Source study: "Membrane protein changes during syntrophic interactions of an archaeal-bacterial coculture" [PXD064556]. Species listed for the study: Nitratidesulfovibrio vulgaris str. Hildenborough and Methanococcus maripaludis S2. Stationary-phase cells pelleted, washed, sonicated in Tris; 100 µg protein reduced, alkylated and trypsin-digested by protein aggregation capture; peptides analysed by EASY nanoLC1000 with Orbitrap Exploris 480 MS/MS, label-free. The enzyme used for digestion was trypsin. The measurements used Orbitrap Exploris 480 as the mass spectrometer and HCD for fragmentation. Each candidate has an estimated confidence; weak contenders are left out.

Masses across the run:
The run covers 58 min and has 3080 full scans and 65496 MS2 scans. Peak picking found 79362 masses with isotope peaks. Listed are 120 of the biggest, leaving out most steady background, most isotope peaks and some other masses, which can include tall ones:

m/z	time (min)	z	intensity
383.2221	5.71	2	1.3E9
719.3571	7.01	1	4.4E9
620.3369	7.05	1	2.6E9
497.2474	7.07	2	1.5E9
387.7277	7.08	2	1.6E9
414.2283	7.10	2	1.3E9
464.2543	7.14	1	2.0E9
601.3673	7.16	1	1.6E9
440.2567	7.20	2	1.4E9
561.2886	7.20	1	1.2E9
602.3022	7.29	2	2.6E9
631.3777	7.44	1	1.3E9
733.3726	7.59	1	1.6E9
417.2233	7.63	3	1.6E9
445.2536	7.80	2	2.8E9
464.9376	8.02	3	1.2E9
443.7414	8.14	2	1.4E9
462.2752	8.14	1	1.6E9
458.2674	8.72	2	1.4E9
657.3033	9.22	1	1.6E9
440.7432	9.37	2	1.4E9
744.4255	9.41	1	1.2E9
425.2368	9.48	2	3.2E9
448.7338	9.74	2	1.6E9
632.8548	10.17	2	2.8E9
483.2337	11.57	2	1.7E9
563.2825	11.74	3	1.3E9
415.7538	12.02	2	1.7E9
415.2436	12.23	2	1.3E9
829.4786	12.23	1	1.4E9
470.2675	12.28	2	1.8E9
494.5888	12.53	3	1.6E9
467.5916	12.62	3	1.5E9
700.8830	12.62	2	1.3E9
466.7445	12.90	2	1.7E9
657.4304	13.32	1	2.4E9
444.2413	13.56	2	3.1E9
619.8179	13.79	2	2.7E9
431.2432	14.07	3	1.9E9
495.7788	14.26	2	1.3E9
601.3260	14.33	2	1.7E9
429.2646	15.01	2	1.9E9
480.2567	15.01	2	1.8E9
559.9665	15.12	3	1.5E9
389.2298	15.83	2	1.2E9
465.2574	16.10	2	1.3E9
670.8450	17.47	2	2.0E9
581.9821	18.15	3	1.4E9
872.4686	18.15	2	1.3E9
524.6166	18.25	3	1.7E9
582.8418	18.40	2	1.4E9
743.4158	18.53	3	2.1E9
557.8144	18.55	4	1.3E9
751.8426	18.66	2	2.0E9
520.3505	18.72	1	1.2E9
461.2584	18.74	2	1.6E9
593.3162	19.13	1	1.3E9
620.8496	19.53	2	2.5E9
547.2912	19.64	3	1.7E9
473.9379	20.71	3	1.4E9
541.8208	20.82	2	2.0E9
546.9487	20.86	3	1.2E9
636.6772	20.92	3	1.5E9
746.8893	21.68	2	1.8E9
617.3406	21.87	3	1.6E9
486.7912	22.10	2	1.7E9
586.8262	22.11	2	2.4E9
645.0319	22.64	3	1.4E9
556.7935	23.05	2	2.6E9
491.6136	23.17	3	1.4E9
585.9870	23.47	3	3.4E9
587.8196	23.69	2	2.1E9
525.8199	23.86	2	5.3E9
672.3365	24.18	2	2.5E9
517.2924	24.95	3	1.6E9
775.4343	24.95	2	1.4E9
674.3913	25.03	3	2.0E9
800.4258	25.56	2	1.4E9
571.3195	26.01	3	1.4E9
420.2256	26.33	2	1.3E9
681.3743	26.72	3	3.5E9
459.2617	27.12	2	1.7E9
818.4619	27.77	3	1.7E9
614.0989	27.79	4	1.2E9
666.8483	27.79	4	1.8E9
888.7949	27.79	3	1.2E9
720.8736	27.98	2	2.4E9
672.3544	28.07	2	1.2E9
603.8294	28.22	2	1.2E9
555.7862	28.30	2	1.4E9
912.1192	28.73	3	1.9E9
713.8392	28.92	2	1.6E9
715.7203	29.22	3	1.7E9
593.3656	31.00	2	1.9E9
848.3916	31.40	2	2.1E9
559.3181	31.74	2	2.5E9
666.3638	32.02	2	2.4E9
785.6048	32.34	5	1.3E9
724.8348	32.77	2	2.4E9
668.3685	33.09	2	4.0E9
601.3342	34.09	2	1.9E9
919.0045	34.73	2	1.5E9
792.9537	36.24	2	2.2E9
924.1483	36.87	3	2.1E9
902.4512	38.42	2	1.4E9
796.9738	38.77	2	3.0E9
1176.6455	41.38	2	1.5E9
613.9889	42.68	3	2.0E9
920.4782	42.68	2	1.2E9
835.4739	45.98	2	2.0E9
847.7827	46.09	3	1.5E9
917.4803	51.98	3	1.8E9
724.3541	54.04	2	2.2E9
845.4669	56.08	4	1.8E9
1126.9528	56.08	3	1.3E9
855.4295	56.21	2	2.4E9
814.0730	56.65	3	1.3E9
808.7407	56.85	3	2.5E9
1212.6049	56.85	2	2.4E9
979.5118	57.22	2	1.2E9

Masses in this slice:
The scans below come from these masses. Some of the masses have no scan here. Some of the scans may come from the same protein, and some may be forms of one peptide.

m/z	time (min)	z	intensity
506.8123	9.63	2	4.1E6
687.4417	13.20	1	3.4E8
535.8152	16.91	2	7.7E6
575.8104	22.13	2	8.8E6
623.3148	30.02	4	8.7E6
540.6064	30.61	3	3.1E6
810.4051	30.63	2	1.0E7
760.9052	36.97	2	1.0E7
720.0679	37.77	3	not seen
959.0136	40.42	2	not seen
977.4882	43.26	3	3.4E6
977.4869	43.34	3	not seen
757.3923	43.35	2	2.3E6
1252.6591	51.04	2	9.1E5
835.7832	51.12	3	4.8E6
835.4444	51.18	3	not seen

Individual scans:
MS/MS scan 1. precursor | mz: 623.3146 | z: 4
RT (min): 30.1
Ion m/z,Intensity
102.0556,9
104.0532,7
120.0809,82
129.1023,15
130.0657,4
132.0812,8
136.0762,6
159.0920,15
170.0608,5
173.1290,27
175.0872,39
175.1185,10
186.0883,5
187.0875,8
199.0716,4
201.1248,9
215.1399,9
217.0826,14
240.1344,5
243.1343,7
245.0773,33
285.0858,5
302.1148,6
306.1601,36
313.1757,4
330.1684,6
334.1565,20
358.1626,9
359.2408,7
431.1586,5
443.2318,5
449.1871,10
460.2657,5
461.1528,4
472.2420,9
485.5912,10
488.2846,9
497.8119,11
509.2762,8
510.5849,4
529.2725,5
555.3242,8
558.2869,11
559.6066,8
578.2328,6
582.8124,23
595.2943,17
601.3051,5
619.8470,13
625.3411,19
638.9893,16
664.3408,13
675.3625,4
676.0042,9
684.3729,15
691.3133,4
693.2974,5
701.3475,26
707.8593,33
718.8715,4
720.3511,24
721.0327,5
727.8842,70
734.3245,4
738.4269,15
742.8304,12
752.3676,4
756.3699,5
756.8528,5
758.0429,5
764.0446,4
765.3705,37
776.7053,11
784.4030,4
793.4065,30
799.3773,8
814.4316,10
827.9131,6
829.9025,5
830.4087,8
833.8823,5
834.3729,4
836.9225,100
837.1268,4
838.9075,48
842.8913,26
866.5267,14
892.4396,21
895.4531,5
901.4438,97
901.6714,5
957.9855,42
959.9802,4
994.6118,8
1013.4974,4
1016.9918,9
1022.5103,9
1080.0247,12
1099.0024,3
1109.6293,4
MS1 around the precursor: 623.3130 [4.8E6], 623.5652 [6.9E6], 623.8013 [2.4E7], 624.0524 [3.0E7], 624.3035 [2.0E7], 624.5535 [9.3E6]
Ranked matches:
- SLEKNEIFDSYFKNLSDRER: firm
Source protein: Dihydroneopterin aldolase (mptD, Q6M0M7)
Matched peaks:
imm. F	120.0809
y13 2+	838.9075
y12 2+	765.3705
y11 2+	707.8593
a2	173.1290
b6	701.3475
y9 2+	582.8124
y10 2+	664.3408
b7	814.4316
y1	175.1185
y11 3+	472.2420
y16 2+	1016.9918
imm. E	102.0556
b2	201.1248
y8 2+	509.2762
y13-H2O 2+ isotope	830.4087
y13 3+	559.6066
b3	330.1684
imm. Y	136.0762
y12-H2O 2+	756.3699
y13-H2O 2+	829.9025
y14 2+	895.4531
y12-NH3 2+	756.8528
y17 3+	721.0327
y3	460.2657
y10 3+	443.2318
y15 2+	959.9802
y12 3+	510.5849
y18 3+	764.0446
Apparently also in the isolation window: FWDEIESMSEEDKKIHEAIR, charge 4, m/z 623.80; its peaks: b2 334.1565, y3 359.2408, y4 488.2846, y5 625.3411, b5 691.3133, y6 738.4269, y7 866.5267, y8 994.6118

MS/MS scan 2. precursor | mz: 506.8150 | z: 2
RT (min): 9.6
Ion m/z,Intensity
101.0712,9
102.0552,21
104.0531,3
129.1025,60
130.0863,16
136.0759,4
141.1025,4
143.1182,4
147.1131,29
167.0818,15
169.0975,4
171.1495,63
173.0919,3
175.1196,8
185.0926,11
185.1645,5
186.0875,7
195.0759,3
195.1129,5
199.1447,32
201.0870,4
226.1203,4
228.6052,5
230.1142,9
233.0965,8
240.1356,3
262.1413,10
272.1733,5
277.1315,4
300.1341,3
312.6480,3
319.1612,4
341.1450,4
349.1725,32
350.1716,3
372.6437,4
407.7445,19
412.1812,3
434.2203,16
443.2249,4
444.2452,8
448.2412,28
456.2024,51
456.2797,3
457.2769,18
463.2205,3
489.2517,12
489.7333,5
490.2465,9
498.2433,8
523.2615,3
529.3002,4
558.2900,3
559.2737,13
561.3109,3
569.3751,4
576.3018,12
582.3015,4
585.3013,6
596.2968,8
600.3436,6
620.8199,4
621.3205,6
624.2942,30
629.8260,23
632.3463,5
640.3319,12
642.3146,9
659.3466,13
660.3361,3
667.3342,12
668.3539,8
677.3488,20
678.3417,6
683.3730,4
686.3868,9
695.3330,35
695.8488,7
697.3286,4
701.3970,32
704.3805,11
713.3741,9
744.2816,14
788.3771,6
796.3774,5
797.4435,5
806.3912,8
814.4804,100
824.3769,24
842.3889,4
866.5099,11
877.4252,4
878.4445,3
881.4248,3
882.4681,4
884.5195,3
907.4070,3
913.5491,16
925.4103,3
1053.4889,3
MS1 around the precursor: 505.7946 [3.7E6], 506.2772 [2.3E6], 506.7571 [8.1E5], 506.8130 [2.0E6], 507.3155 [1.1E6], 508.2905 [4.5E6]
Ranked matches:
- VVITRPAEK: good
Source protein: Uroporphyrinogen-III synthase (hemD, Q6M077)
Matched peaks:
y7	814.4804
a2	171.1495
y1-H2O	129.1025
y6	701.3970
b2	199.1447
y1	147.1131
imm. E	102.0552
y7 2+	407.7445
y8 2+	457.2769
y1-NH3	130.0863
y8	913.5491
b8	866.5099
y4	444.2452
y5	600.3436
y7-NH3	797.4435
b5	569.3751
Apparently also in the isolation window: EMGRPAAETQVSDK, charge 3, m/z 506.91; its peaks: y2 262.1413, y3 349.1725, y4 448.2412, y5 576.3018, y6 677.3488, y7 806.3912, b8 842.3889, y8 877.4252

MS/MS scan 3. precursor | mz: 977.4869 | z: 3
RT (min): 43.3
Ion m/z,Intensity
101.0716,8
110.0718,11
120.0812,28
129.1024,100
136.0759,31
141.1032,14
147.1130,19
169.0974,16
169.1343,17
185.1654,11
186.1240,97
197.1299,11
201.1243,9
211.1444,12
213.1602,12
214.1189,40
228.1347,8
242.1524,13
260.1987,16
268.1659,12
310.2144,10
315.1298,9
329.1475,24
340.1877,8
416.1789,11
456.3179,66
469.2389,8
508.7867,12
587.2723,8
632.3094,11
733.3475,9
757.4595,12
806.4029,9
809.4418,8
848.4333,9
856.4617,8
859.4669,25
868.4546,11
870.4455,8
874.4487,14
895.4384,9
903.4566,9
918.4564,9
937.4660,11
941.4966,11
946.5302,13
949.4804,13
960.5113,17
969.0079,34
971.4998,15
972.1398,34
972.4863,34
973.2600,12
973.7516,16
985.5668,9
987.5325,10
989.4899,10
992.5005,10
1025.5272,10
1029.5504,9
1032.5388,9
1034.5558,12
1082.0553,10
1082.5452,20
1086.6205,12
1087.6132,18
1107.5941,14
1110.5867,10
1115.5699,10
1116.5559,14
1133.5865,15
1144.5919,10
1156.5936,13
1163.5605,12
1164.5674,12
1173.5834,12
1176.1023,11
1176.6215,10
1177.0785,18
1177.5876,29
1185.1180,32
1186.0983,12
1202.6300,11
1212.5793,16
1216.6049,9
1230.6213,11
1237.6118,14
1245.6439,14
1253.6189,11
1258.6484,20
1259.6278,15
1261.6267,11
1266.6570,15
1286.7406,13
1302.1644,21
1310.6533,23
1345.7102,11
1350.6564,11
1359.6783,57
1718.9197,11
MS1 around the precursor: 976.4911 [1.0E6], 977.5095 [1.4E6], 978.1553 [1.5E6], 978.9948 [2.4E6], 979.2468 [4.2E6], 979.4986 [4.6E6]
Ranked matches:
- NVDSFGFDSLMPEKNYTVEAMVPVIK: good
Source protein: Uroporphyrinogen-III synthase (hemD, Q6M077)
Matched peaks:
y1-H2O	129.1024
a2	186.1240
y4	456.3179
b2	214.1189
imm. Y	136.0759
imm. F	120.0812
y15 2+	859.4669
b3	329.1475
y19 2+	1082.5452
y1	147.1130
y2	260.1987
y10	1086.6205
y7	757.4595
y12-H2O	1345.7102
y24-NH3 2+	1350.6564
int(PEKNY)	632.3094
y21-NH3 2+	1176.1023
b4	416.1789
int(PVI)	310.2144
y9	985.5668
int(PEKNYT)	733.3475
int(PEKN)	469.2389

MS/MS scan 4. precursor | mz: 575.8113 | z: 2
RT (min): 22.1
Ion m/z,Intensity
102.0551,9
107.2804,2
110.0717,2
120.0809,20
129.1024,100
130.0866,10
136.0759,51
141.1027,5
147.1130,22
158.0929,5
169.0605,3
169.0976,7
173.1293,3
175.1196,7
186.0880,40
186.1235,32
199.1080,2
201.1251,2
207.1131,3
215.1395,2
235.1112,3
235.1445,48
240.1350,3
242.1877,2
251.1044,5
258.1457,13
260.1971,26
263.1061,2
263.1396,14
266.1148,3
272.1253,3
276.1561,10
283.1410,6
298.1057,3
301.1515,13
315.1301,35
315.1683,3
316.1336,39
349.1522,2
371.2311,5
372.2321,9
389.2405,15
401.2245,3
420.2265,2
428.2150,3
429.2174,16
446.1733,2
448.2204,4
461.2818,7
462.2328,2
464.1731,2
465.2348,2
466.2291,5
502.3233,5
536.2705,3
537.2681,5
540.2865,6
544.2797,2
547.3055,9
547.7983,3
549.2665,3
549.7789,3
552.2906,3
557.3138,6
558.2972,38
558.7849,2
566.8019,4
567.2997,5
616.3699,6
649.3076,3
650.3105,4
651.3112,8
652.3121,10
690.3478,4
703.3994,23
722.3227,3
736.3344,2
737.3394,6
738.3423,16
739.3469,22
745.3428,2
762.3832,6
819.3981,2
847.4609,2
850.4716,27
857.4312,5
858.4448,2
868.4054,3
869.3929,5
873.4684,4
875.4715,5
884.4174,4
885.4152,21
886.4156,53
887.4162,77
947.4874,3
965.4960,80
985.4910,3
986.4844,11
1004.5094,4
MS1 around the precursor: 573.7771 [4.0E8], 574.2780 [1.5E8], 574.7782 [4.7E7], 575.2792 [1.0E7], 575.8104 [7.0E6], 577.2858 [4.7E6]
Ranked matches:
- GKDFSNLLEK: firm
Source protein: Uroporphyrinogen-III synthase (hemD, Q6M077)
Matched peaks:
y1-H2O	129.1024
y8	965.4960
b2	186.1235
y7	850.4716
y6	703.3994
y1	147.1130
imm. F	120.0809
y3	389.2405
y2-H2O	258.1457
b3	301.1515
y1-NH3	130.0866
y2	276.1561
imm. E	102.0551
y9 2+	547.3055
b2-NH3	169.0976
b7	762.3832
y5	616.3699
b3-H2O	283.1410
precursor-NH3 2+	567.2997
y3-H2O	371.2311
y4	502.3233
b8	875.4715
precursor-H2O 2+	566.8019
b4	448.2204
b9	1004.5094
y8-H2O	947.4874
int(SNL)	315.1683
int(FSN)	349.1522
a4	420.2265
int(FSNL)	462.2328
b8-NH3	858.4448

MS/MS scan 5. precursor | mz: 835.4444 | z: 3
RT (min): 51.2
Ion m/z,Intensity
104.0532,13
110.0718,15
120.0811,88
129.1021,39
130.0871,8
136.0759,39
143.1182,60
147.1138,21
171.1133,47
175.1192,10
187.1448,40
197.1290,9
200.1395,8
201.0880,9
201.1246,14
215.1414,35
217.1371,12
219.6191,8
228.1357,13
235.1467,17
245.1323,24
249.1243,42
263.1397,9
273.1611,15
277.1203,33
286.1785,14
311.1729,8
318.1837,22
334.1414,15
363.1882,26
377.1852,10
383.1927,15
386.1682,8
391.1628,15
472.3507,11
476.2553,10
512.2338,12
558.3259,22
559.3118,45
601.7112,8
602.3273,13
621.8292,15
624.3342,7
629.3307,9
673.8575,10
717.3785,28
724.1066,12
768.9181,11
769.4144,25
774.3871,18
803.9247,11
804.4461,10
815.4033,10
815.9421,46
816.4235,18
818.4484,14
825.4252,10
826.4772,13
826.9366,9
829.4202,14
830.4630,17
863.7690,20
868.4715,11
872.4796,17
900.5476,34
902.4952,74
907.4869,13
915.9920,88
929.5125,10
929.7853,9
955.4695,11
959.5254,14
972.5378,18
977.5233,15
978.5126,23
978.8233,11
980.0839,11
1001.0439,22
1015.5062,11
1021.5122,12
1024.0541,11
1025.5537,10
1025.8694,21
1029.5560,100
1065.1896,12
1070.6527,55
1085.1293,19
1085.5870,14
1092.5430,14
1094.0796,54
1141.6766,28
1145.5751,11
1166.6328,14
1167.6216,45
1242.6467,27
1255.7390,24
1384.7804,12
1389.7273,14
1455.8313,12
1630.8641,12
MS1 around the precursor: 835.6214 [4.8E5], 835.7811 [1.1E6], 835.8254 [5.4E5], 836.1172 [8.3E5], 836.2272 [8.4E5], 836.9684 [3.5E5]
Ranked matches:
- AVFEGGISLGALFHQFIGTPVSEK: firm
Source protein: Dihydroneopterin aldolase (mptD, Q6M0M7)
Matched peaks:
y20 2+	1029.5560
imm. F	120.0811
y17 2+	915.9920
a2	143.1182
y21 2+	1094.0796
b2	171.1133
y15 2+	815.9421
y5	559.3118
y22 2+	1167.6216
int(FE-CO)	249.1243
y1-H2O	129.1021
int(FE)	277.1203
y7	717.3785
y11	1242.6467
y3	363.1882
y19 2+	1001.0439
b3	318.1837
y1	147.1138
y18 2+	972.5378
y8	830.4630
y16 2+	872.4796
int(FEG)	334.1414
y9	977.5233
int(FEGG)	391.1628
imm. H	110.0718
y11 2+	621.8292
b16-NH3 2+	829.4202
int(IS)	201.1246
y12	1389.7273
y9-H2O	959.5254
y17-NH3 2+	907.4869
int(GGI)	228.1357
y15	1630.8641
int(PV)	197.1290
y1-NH3	130.0871

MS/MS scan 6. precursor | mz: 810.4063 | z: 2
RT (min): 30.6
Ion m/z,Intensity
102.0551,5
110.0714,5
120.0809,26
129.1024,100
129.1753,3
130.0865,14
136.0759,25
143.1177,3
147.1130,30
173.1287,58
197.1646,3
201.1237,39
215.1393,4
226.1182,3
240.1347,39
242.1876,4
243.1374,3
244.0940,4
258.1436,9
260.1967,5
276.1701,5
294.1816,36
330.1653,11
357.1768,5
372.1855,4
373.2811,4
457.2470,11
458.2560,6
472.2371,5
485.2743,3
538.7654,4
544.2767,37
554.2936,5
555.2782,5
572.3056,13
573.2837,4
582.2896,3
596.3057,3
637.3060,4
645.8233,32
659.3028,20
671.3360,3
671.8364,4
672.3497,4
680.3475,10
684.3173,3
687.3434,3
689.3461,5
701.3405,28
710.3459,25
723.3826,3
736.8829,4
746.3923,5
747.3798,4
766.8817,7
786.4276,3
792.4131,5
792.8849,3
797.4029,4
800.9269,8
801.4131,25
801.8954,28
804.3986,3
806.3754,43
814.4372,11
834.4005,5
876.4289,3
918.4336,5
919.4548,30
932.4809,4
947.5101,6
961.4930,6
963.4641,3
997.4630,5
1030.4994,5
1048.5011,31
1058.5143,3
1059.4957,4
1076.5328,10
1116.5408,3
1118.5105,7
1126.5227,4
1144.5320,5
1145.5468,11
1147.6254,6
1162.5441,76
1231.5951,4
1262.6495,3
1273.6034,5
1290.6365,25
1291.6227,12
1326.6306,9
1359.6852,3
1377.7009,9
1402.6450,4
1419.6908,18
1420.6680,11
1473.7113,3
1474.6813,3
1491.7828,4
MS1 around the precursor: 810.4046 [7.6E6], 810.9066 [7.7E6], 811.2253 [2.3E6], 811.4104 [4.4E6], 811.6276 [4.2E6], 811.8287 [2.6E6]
Relative to scan 1, this peptide measures about 870.43 Da lighter. Recurring here: that scan's b2, b3, b6 and b7.
Ranked matches:
- SLEKNEIFDSYFK: firm
Source protein: Dihydroneopterin aldolase (mptD, Q6M0M7)
Matched peaks:
y1-H2O	129.1024
y9	1162.5441
a2	173.1287
y6	806.3754
int(EK-H2O)	240.1347
b2	201.1237
y4	544.2767
y2	294.1816
y10 2+	645.8233
y8	1048.5011
y1	147.1130
y7	919.4548
b6	701.3405
precursor-NH3 2+	801.8954
imm. F	120.0809
y11 2+	710.3459
y10	1290.6365
imm. Y	136.0759
y5	659.3028
y11	1419.6908
y1-NH3	130.0865
b5	572.3056
b10-H2O	1145.5468
b3	330.1653
y3	457.2470
b7	814.4372
b9	1076.5328
b11	1326.6306
int(EK)	258.1436
y12 2+	766.8817
b8	961.4930
b4	458.2560
y8-H2O	1030.4994
y9-H2O	1144.5320
y2-H2O	276.1701
int(NEI)	357.1768
b5-H2O	554.2936
b5-NH3	555.2782
y10-NH3	1273.6034
imm. E	102.0551
b7-NH3	797.4029
int(EKN)	372.1855
int(NE)	244.0940
y11-NH3	1402.6450
y10-NH3 2+	637.3060
b10-H2O 2+	573.2837
b9 2+	538.7654
b9-NH3	1059.4957
b12	1473.7113
b6-NH3	684.3173
b9-H2O	1058.5143
int(LEKN)	485.2743
b10 2+	582.2896

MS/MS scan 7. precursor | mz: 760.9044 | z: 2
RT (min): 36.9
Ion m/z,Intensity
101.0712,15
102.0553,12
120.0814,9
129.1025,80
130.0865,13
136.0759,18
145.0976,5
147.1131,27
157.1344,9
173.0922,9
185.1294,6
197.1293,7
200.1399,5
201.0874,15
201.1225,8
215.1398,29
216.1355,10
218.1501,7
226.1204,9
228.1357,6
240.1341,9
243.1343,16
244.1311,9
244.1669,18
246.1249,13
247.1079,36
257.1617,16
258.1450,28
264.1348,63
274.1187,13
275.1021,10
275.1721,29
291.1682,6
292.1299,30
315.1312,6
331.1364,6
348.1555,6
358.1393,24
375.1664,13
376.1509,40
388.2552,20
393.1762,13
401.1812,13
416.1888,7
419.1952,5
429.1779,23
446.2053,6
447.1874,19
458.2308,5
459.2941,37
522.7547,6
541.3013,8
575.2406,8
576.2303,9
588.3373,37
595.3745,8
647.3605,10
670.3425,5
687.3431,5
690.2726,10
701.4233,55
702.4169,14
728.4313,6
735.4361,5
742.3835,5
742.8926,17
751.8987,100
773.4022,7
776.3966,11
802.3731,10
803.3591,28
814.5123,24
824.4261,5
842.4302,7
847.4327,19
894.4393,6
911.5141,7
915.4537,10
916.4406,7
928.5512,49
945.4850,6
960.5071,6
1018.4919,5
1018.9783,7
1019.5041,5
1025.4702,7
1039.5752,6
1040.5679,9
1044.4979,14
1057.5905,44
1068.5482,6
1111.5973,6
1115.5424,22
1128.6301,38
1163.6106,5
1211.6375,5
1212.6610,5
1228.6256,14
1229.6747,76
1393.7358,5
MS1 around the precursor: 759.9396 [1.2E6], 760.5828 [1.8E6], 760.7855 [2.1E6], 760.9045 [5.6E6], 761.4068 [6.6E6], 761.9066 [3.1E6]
Ranked matches:
- QYTAENLLEAIQK: tentative
- QYTAENLLEALQK: tentative
Source protein: Uroporphyrinogen-III synthase (hemD, Q6M077)
Matched peaks, taking the likeliest candidate:
precursor-H2O 2+	751.8987
y1-H2O	129.1025
y11	1229.6747
a2	264.1348
y6	701.4233
y8	928.5512
y9	1057.5905
b3-NH3	376.1509
y10	1128.6301
y5	588.3373
y4	459.2941
b2	292.1299
y2	275.1721
int(LE-CO)	215.1398
b7-NH3	803.3591
y2-NH3	258.1450
y1	147.1131
y7	814.5123
b10-H2O	1115.5424
y3	388.2552
b4-NH3	447.1874
imm. Y	136.0759
int(LE)	243.1343
y2-H2O	257.1617
int(AE)	201.0874
a1	101.0712
b9-H2O	1044.4979
b11-H2O	1228.6256
b3	393.1762
y1-NH3	130.0865
b2-H2O	274.1187
b3-H2O	375.1664
imm. E	102.0553
b6-NH3	690.2726
b7-H2O	802.3731
b2-NH3	275.1021
b8-H2O	915.4537
b5-NH3	576.2303
y9-NH3	1040.5679
int(TA)	173.0922
int(AI-CO)	157.1344
b8-NH3	916.4406
y8-NH3	911.5141
int(AI)	185.1294
int(NL)	228.1357
int(AEN)	315.1312
y9-H2O	1039.5752
b4-H2O	446.2053
y10-NH3	1111.5973
int(NL-CO)	200.1399
y11-NH3	1212.6610
int(TA-CO)	145.0976

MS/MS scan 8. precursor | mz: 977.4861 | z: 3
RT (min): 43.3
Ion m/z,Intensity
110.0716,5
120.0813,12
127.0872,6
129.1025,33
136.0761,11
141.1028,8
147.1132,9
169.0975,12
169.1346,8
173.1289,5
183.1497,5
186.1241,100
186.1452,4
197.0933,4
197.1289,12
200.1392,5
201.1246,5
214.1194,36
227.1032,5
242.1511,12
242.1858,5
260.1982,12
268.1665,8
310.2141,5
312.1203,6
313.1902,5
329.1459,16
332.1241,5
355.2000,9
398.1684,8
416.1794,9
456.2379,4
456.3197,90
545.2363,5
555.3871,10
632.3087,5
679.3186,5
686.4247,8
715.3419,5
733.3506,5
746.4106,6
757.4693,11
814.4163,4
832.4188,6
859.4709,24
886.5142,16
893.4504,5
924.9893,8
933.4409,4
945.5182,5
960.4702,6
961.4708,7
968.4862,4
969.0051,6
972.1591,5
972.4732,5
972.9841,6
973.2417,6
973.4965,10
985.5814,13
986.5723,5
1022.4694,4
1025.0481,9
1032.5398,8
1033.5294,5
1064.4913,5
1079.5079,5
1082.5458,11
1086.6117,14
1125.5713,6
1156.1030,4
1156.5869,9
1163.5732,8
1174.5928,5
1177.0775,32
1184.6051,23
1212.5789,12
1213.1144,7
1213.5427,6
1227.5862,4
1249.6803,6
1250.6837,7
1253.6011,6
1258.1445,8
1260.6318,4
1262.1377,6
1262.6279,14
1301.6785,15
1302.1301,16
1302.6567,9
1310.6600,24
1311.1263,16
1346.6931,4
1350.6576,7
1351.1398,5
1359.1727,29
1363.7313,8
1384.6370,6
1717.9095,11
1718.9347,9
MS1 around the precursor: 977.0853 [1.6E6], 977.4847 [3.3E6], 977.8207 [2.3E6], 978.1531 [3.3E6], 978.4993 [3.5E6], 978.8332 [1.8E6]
The same precursor as scan 3 and at about the same time. The peaks in common include scan 3's y1, y2, y4, y7, y9, y10, y15 2+ and y19 2+.
Ranked matches:
- NVDSFGFDSLMPEKNYTVEAMVPVIK: firm
Source protein: Uroporphyrinogen-III synthase (hemD, Q6M077)
Matched peaks:
a2	186.1241
y4	456.3197
b2	214.1194
y1-H2O	129.1025
y24 2+	1359.1727
y15 2+	859.4709
y21 2+	1184.6051
b3	329.1459
y8	886.5142
y10	1086.6117
y9	985.5814
int(VP)	197.1289
y2	260.1982
imm. F	120.0813
y19 2+	1082.5458
y15	1717.9095
y7	757.4693
imm. Y	136.0761
y5	555.3871
y1	147.1132
int(PEK)	355.2000
b4	416.1794
y18 2+	1025.0481
y12	1363.7313
y16 2+	924.9893
y6	686.4247
b4-H2O	398.1684
y22 2+	1258.1445
int(VP-CO)	169.1346
y24-NH3 2+	1350.6576
y11 isotope	1250.6837
y13 2+	746.4106
y11	1249.6803
b3-NH3	312.1203
b11	1213.5427
int(SL)	201.1246
int(PEKNYT)	733.3506
int(PVI)	310.2141
b5-H2O	545.2363
int(SL-CO)	173.1289
y2-H2O	242.1858
int(PE)	227.1032
int(PEKNY)	632.3087
y20 2+	1156.1030
b2-NH3	197.0933
y12-NH3	1346.6931

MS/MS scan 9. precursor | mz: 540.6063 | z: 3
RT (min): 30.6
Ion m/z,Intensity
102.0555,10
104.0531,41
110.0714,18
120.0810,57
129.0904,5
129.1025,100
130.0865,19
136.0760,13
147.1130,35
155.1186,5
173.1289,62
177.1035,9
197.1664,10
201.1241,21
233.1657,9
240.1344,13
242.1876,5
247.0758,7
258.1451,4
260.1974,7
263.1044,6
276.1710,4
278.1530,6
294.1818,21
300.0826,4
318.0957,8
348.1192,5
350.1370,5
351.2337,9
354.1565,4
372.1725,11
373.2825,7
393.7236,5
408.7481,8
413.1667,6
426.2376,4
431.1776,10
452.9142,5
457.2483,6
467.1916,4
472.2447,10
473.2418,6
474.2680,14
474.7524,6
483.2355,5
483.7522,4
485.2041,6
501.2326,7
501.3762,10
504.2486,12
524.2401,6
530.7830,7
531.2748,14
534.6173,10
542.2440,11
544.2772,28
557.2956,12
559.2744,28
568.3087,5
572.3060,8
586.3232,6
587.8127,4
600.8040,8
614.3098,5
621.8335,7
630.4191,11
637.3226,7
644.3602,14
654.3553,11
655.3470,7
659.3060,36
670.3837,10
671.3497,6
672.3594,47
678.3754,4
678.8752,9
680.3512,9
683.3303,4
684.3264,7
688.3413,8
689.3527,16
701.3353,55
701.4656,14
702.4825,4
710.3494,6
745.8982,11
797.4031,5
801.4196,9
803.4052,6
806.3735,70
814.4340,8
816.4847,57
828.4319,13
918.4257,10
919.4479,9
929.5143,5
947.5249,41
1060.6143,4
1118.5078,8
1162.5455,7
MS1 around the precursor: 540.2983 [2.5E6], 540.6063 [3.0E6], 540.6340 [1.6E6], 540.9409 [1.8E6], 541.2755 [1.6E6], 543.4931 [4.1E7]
Same neutral mass as scan 6, at another charge and at about the same time. Recurring here: scan 6's y1, y2, y3, y4, y5, y6, y9 and y11 2+.
Ranked matches:
- SLEKNEIFDSYFK: firm
Source protein: Dihydroneopterin aldolase (mptD, Q6M0M7)
Matched peaks:
y1-H2O	129.1025
y6	806.3735
a2	173.1289
imm. F	120.0810
y5	659.3060
y1	147.1130
y4	544.2772
y2	294.1818
b2	201.1241
y1-NH3	130.0865
imm. Y	136.0760
int(NEIF)	504.2486
b8-H2O 2+	472.2447
imm. E	102.0555
b7	814.4340
b5	572.3060
b6-NH3	684.3264
y9	1162.5455
int(EKNE)	501.2326
y11 2+	710.3494
y3	457.2483
b7-NH3	797.4031
int(FDS)	350.1370
y2-H2O	276.1710
Apparently also in the isolation window: KIDDSIMDAEKLLK, charge 3, m/z 540.30; its peaks: b2 242.1876, y2 260.1974, y3 373.2825, y4 501.3762, b5 559.2744, y5 630.4191, b6 672.3594, b7 803.4052, y7 816.4847, b8 918.4257, y8 947.5249, y9 1060.6143, b10 1118.5078

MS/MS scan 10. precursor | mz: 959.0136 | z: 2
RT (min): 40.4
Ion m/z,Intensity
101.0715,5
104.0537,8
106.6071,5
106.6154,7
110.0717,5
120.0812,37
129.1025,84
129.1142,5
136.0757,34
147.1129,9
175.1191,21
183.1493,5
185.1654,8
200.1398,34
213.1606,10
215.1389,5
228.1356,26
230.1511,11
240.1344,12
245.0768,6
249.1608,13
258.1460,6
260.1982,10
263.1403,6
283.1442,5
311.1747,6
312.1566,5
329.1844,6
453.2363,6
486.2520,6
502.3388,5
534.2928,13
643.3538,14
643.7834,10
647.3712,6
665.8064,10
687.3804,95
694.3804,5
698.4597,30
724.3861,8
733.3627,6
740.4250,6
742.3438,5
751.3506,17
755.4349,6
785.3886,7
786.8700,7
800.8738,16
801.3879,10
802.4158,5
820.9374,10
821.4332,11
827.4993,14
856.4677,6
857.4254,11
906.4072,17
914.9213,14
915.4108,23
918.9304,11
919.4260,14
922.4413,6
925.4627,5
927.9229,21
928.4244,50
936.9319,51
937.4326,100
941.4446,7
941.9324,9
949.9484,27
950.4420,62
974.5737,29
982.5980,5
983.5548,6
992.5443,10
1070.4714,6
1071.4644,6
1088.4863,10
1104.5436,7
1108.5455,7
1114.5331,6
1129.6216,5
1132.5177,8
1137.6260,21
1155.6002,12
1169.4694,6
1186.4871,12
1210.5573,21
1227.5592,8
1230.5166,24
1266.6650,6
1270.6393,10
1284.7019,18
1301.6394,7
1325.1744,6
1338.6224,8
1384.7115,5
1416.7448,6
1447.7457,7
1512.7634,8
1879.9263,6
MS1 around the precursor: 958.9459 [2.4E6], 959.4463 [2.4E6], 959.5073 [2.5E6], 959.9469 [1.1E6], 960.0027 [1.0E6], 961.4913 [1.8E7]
Ranked matches:
- YIKELDYPLMYVEKI: good
Source protein: Dihydroneopterin aldolase (mptD, Q6M0M7)
Matched peaks:
imm. Y	136.0757
a2	249.1608
b4	534.2928
y9	1155.6002
y13 2+ isotope	821.4332
y2	260.1982
y10	1270.6393
y8	992.5443
y13 2+	820.9374
y12	1512.7634
imm. M	104.0537
b10	1266.6650
b5	647.3712
b7	925.4627

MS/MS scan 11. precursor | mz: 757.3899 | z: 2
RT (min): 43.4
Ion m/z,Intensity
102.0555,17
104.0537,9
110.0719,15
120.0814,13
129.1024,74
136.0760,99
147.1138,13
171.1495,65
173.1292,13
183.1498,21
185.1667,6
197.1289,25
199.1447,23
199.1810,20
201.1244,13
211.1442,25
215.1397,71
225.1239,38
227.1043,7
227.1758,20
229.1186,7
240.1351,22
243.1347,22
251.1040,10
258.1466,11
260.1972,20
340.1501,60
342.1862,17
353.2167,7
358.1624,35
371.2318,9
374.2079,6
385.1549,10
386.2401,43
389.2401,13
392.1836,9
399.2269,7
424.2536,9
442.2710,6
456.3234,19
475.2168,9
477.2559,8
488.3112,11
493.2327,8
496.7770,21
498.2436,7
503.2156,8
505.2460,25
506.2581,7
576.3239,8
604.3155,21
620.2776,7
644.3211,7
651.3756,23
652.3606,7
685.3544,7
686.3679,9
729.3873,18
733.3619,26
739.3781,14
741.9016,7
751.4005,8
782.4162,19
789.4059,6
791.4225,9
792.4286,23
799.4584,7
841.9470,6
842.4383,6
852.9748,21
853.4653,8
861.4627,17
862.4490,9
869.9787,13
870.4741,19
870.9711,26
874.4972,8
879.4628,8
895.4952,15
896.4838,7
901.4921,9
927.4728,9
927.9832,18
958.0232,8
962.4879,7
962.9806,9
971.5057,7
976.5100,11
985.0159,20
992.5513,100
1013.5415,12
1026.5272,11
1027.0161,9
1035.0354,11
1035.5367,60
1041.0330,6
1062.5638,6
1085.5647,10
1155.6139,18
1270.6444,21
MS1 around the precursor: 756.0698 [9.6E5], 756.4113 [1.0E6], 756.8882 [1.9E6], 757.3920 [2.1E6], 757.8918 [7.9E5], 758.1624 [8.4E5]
Ranked matches:
- ELDYPLMYVEKI picked at isotope +1: firm
Source protein: Dihydroneopterin aldolase (mptD, Q6M0M7)
Matched peaks:
y8	992.5513
imm. Y	136.0760
a2	215.1397
b3-H2O	340.1501
b2-H2O	225.1239
b3	358.1624
int(PLMYVE)	733.3619
int(YPLM)	505.2460
y5	651.3756
b2	243.1347
y8 2+	496.7770
y10	1270.6444
int(PLMYV)	604.3155
y2	260.1972
y6	782.4162
y9	1155.6139
a1	102.0555
int(PLM)	342.1862
y7	895.4952
y3	389.2401
y4	488.3112
int(LDY)	392.1836
y3-H2O	371.2318
imm. M	104.0537
b4-H2O	503.2156
int(YPL)	374.2079

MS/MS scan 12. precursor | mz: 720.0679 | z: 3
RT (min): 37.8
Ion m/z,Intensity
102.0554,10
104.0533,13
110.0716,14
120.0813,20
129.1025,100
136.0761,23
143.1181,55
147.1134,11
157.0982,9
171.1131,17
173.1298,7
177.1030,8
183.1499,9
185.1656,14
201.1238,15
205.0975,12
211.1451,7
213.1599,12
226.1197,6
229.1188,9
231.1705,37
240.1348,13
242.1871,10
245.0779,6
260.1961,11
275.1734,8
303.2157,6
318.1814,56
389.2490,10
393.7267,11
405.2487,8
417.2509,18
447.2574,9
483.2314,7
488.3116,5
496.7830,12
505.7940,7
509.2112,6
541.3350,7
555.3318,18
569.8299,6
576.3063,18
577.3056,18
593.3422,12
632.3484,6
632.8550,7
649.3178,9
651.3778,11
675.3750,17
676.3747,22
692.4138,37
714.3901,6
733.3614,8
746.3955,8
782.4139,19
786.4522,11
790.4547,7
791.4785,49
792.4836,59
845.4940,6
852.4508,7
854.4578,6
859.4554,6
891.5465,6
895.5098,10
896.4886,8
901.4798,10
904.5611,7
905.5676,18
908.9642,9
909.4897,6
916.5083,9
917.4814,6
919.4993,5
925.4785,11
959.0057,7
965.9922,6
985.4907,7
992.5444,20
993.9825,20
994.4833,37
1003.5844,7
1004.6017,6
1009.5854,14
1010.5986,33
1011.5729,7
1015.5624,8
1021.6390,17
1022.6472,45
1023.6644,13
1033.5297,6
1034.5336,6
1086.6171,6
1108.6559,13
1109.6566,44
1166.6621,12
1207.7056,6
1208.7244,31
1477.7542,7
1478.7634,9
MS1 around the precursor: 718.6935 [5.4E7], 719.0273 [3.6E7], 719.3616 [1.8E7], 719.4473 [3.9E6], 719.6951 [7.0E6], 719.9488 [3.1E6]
Ranked matches:
- LKYIKELDYPLMYVEKI: good
Source protein: Dihydroneopterin aldolase (mptD, Q6M0M7)
Matched peaks:
imm. Y	136.0761
y8	992.5444
y6	782.4139
imm. M	104.0533
b9	1166.6621
y8 2+	496.7830
y2	260.1961
y5	651.3778
b2	242.1871
imm. E	102.0554
y7	895.5098
b3	405.2487
b8	1003.5844
b10 2+ isotope	632.8550
y15 2+	959.0057
precursor-NH3 3+	714.3901
b10 2+	632.3484
y4	488.3116

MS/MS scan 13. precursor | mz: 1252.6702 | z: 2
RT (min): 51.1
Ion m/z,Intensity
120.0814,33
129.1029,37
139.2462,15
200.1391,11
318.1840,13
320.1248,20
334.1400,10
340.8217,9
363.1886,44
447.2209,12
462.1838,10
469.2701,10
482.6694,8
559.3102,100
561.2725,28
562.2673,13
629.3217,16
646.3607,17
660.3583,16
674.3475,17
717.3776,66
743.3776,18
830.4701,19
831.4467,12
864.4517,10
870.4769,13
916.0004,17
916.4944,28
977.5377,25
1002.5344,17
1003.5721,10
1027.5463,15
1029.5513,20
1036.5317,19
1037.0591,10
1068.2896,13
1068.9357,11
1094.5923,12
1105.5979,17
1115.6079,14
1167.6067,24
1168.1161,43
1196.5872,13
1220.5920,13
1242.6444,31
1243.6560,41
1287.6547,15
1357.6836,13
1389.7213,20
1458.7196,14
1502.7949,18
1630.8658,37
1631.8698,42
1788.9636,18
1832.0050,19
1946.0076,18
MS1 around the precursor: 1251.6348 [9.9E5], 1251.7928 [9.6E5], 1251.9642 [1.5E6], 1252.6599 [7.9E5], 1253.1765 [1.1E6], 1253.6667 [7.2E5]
The same neutral mass as scan 5, in a different charge state and at about the same time. Recurring here: scan 5's y8, y9, y11, y12, y15, y17 2+, y20 2+ and y22 2+.
Ranked matches:
- AVFEGGISLGALFHQFIGTPVSEK: firm
Source protein: Dihydroneopterin aldolase (mptD, Q6M0M7)
Matched peaks:
y5	559.3102
y7	717.3776
y3	363.1886
y22 2+ isotope	1168.1161
y15 isotope	1631.8698
precursor-H2O 2+	1243.6560
y15	1630.8658
y1-H2O	129.1029
imm. F	120.0814
y11	1242.6444
y17 2+ isotope	916.4944
b6	561.2725
y9	977.5377
y22 2+	1167.6067
y12	1389.7213
y20 2+	1029.5513
y8	830.4701
b19	1946.0076
y13	1502.7949
b8-H2O	743.3776
b7	674.3475
b11	1002.5344
a7	646.3607
y17 2+	916.0004
y10	1105.5979
y6	660.3583
b12	1115.6079
b3	318.1840
b4	447.2209
int(FEG)	334.1400

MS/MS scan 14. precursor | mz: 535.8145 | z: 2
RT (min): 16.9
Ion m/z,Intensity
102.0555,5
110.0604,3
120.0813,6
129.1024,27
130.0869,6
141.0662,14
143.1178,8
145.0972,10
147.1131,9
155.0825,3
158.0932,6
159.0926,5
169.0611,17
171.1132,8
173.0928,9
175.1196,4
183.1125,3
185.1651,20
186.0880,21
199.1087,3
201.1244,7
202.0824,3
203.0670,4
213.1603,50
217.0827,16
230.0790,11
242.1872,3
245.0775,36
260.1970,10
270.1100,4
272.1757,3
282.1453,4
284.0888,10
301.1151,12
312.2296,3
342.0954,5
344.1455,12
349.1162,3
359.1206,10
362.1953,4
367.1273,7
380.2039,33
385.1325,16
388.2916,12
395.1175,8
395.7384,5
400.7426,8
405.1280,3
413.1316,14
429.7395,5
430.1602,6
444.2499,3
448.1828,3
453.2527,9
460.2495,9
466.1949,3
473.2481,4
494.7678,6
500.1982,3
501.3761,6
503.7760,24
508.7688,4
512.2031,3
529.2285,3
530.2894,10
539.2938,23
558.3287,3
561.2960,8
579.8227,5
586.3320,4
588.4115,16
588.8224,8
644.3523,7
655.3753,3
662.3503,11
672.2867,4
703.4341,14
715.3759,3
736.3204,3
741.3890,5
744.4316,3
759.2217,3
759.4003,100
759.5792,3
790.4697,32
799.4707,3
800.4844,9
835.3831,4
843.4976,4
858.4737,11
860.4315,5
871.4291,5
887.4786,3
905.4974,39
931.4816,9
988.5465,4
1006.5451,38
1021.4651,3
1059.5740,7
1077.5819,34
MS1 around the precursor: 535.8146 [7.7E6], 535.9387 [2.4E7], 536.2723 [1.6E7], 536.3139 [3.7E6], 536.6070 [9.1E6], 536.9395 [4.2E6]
Ranked matches:
- VLVPTTPSTR: good
Source protein: Uroporphyrinogen-III synthase (hemD, Q6M077)
Matched peaks:
y7	759.4003
b2	213.1603
y7 2+	380.2039
a2	185.1651
y8	858.4737
y6	662.3503
y4	460.2495
y5	561.2960
y1-NH3	158.0932
y8 2+	429.7395
y7-H2O	741.3890
y1	175.1196
b3	312.2296
Apparently also in the isolation window: ANDEVATDSDSLKLK, charge 3, m/z 535.94; its peaks: y1 147.1131, b2 186.0880, y2 260.1970, b3 301.1151, y3 388.2916, b4 430.1602, y4 501.3761, b5 529.2285, y5 588.4115, y6 703.4341, y7 790.4697, y8 905.4974, y9 1006.5451, y10 1077.5819

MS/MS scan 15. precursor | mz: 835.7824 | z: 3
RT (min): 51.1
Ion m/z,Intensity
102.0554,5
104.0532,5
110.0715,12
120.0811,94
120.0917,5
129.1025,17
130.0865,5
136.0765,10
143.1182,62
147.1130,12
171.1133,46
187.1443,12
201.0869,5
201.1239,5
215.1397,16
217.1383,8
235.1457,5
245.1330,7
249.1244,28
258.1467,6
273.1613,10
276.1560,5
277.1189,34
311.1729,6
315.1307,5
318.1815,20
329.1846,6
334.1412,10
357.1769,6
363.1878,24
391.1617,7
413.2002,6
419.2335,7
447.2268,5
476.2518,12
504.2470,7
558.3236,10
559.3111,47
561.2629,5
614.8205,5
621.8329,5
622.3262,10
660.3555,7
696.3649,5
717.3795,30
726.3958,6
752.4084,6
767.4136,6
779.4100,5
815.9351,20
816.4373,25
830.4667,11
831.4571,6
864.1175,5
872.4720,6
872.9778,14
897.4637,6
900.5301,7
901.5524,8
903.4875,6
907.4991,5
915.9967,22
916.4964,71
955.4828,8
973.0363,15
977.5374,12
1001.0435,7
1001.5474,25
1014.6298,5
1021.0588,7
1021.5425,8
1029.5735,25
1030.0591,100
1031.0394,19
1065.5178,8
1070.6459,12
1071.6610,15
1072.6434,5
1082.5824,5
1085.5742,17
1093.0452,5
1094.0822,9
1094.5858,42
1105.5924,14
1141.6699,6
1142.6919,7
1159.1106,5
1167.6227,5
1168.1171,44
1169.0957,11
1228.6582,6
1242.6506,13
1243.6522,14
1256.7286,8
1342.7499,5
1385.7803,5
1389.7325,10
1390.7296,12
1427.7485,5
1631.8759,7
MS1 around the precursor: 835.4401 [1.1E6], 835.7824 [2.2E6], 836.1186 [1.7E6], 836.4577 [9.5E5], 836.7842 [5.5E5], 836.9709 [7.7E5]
Ranked matches:
- AVFEGGISLGALFHQFIGTPVSEK picked at isotope +1: firm
Source protein: Dihydroneopterin aldolase (mptD, Q6M0M7)
Matched peaks:
imm. F	120.0811
y17 2+ isotope	916.4964
a2	143.1182
y5	559.3111
b2	171.1133
y22 2+ isotope	1168.1171
y21 2+ isotope	1094.5858
int(FE)	277.1189
y7	717.3795
int(FE-CO)	249.1244
y19 2+ isotope	1001.5474
y20 2+	1029.5735
y15 2+ isotope	816.4373
y3	363.1878
y17 2+	915.9967
y15 2+	815.9351
b3	318.1815
y1-H2O	129.1025
y21-NH3 2+	1085.5742
y16 2+ isotope	872.9778
y10	1105.5924
y11 isotope	1243.6522
y11	1242.6506
y12 isotope	1390.7296
imm. H	110.0715
y9	977.5374
a5	476.2518
y1	147.1130
y8	830.4667
int(FEG)	334.1412
y12	1389.7325
y21 2+	1094.0822
y19 2+	1001.0435
y6	660.3555
b5	504.2470
a4	419.2335
y20-NH3 2+	1021.0588
int(FEGG)	391.1617
int(SLGA)	329.1846
y16 2+	872.4720
int(EGGI)	357.1769
y2-H2O	258.1467
int(IS)	201.1239
b6	561.2629
y11 2+	621.8329
imm. E	102.0554
b4	447.2268
y22 2+	1167.6227
y22-NH3 2+	1159.1106
y2	276.1560
y1-NH3	130.0865

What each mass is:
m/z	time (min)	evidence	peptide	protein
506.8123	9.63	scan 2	VVITRPAEK	hemD
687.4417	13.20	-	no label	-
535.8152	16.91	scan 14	VLVPTTPSTR	hemD
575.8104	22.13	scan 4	GKDFSNLLEK	hemD
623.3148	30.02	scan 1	SLEKNEIFDSYFKNLSDRER	mptD
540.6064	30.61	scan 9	SLEKNEIFDSYFK	mptD
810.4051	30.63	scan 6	SLEKNEIFDSYFK	mptD
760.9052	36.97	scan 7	QYTAENLLEAIQK (I or L uncertain)	hemD
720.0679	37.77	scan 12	LKYIKELDYPLMYVEKI	mptD
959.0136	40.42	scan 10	YIKELDYPLMYVEKI	mptD
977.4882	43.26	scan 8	NVDSFGFDSLMPEKNYTVEAMVPVIK	hemD
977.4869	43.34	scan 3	NVDSFGFDSLMPEKNYTVEAMVPVIK	hemD
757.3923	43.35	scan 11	ELDYPLMYVEKI picked at isotope +1	mptD
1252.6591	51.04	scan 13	AVFEGGISLGALFHQFIGTPVSEK	mptD
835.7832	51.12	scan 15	AVFEGGISLGALFHQFIGTPVSEK picked at isotope +1	mptD
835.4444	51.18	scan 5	AVFEGGISLGALFHQFIGTPVSEK	mptD

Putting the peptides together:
- Scans 1, 5, 6, 9, 10, 11, 12, 13 and 15: 6 peptides of Dihydroneopterin aldolase (mptD, Q6M0M7). These scans cover residues 5-48 and 108-124 of its 124 residues.
- Scans 2, 3, 4, 7, 8 and 14: 5 peptides of Uroporphyrinogen-III synthase (hemD, Q6M077). These scans cover residues 3-21, 102-114, 122-131 and 215-240 of its 244 residues.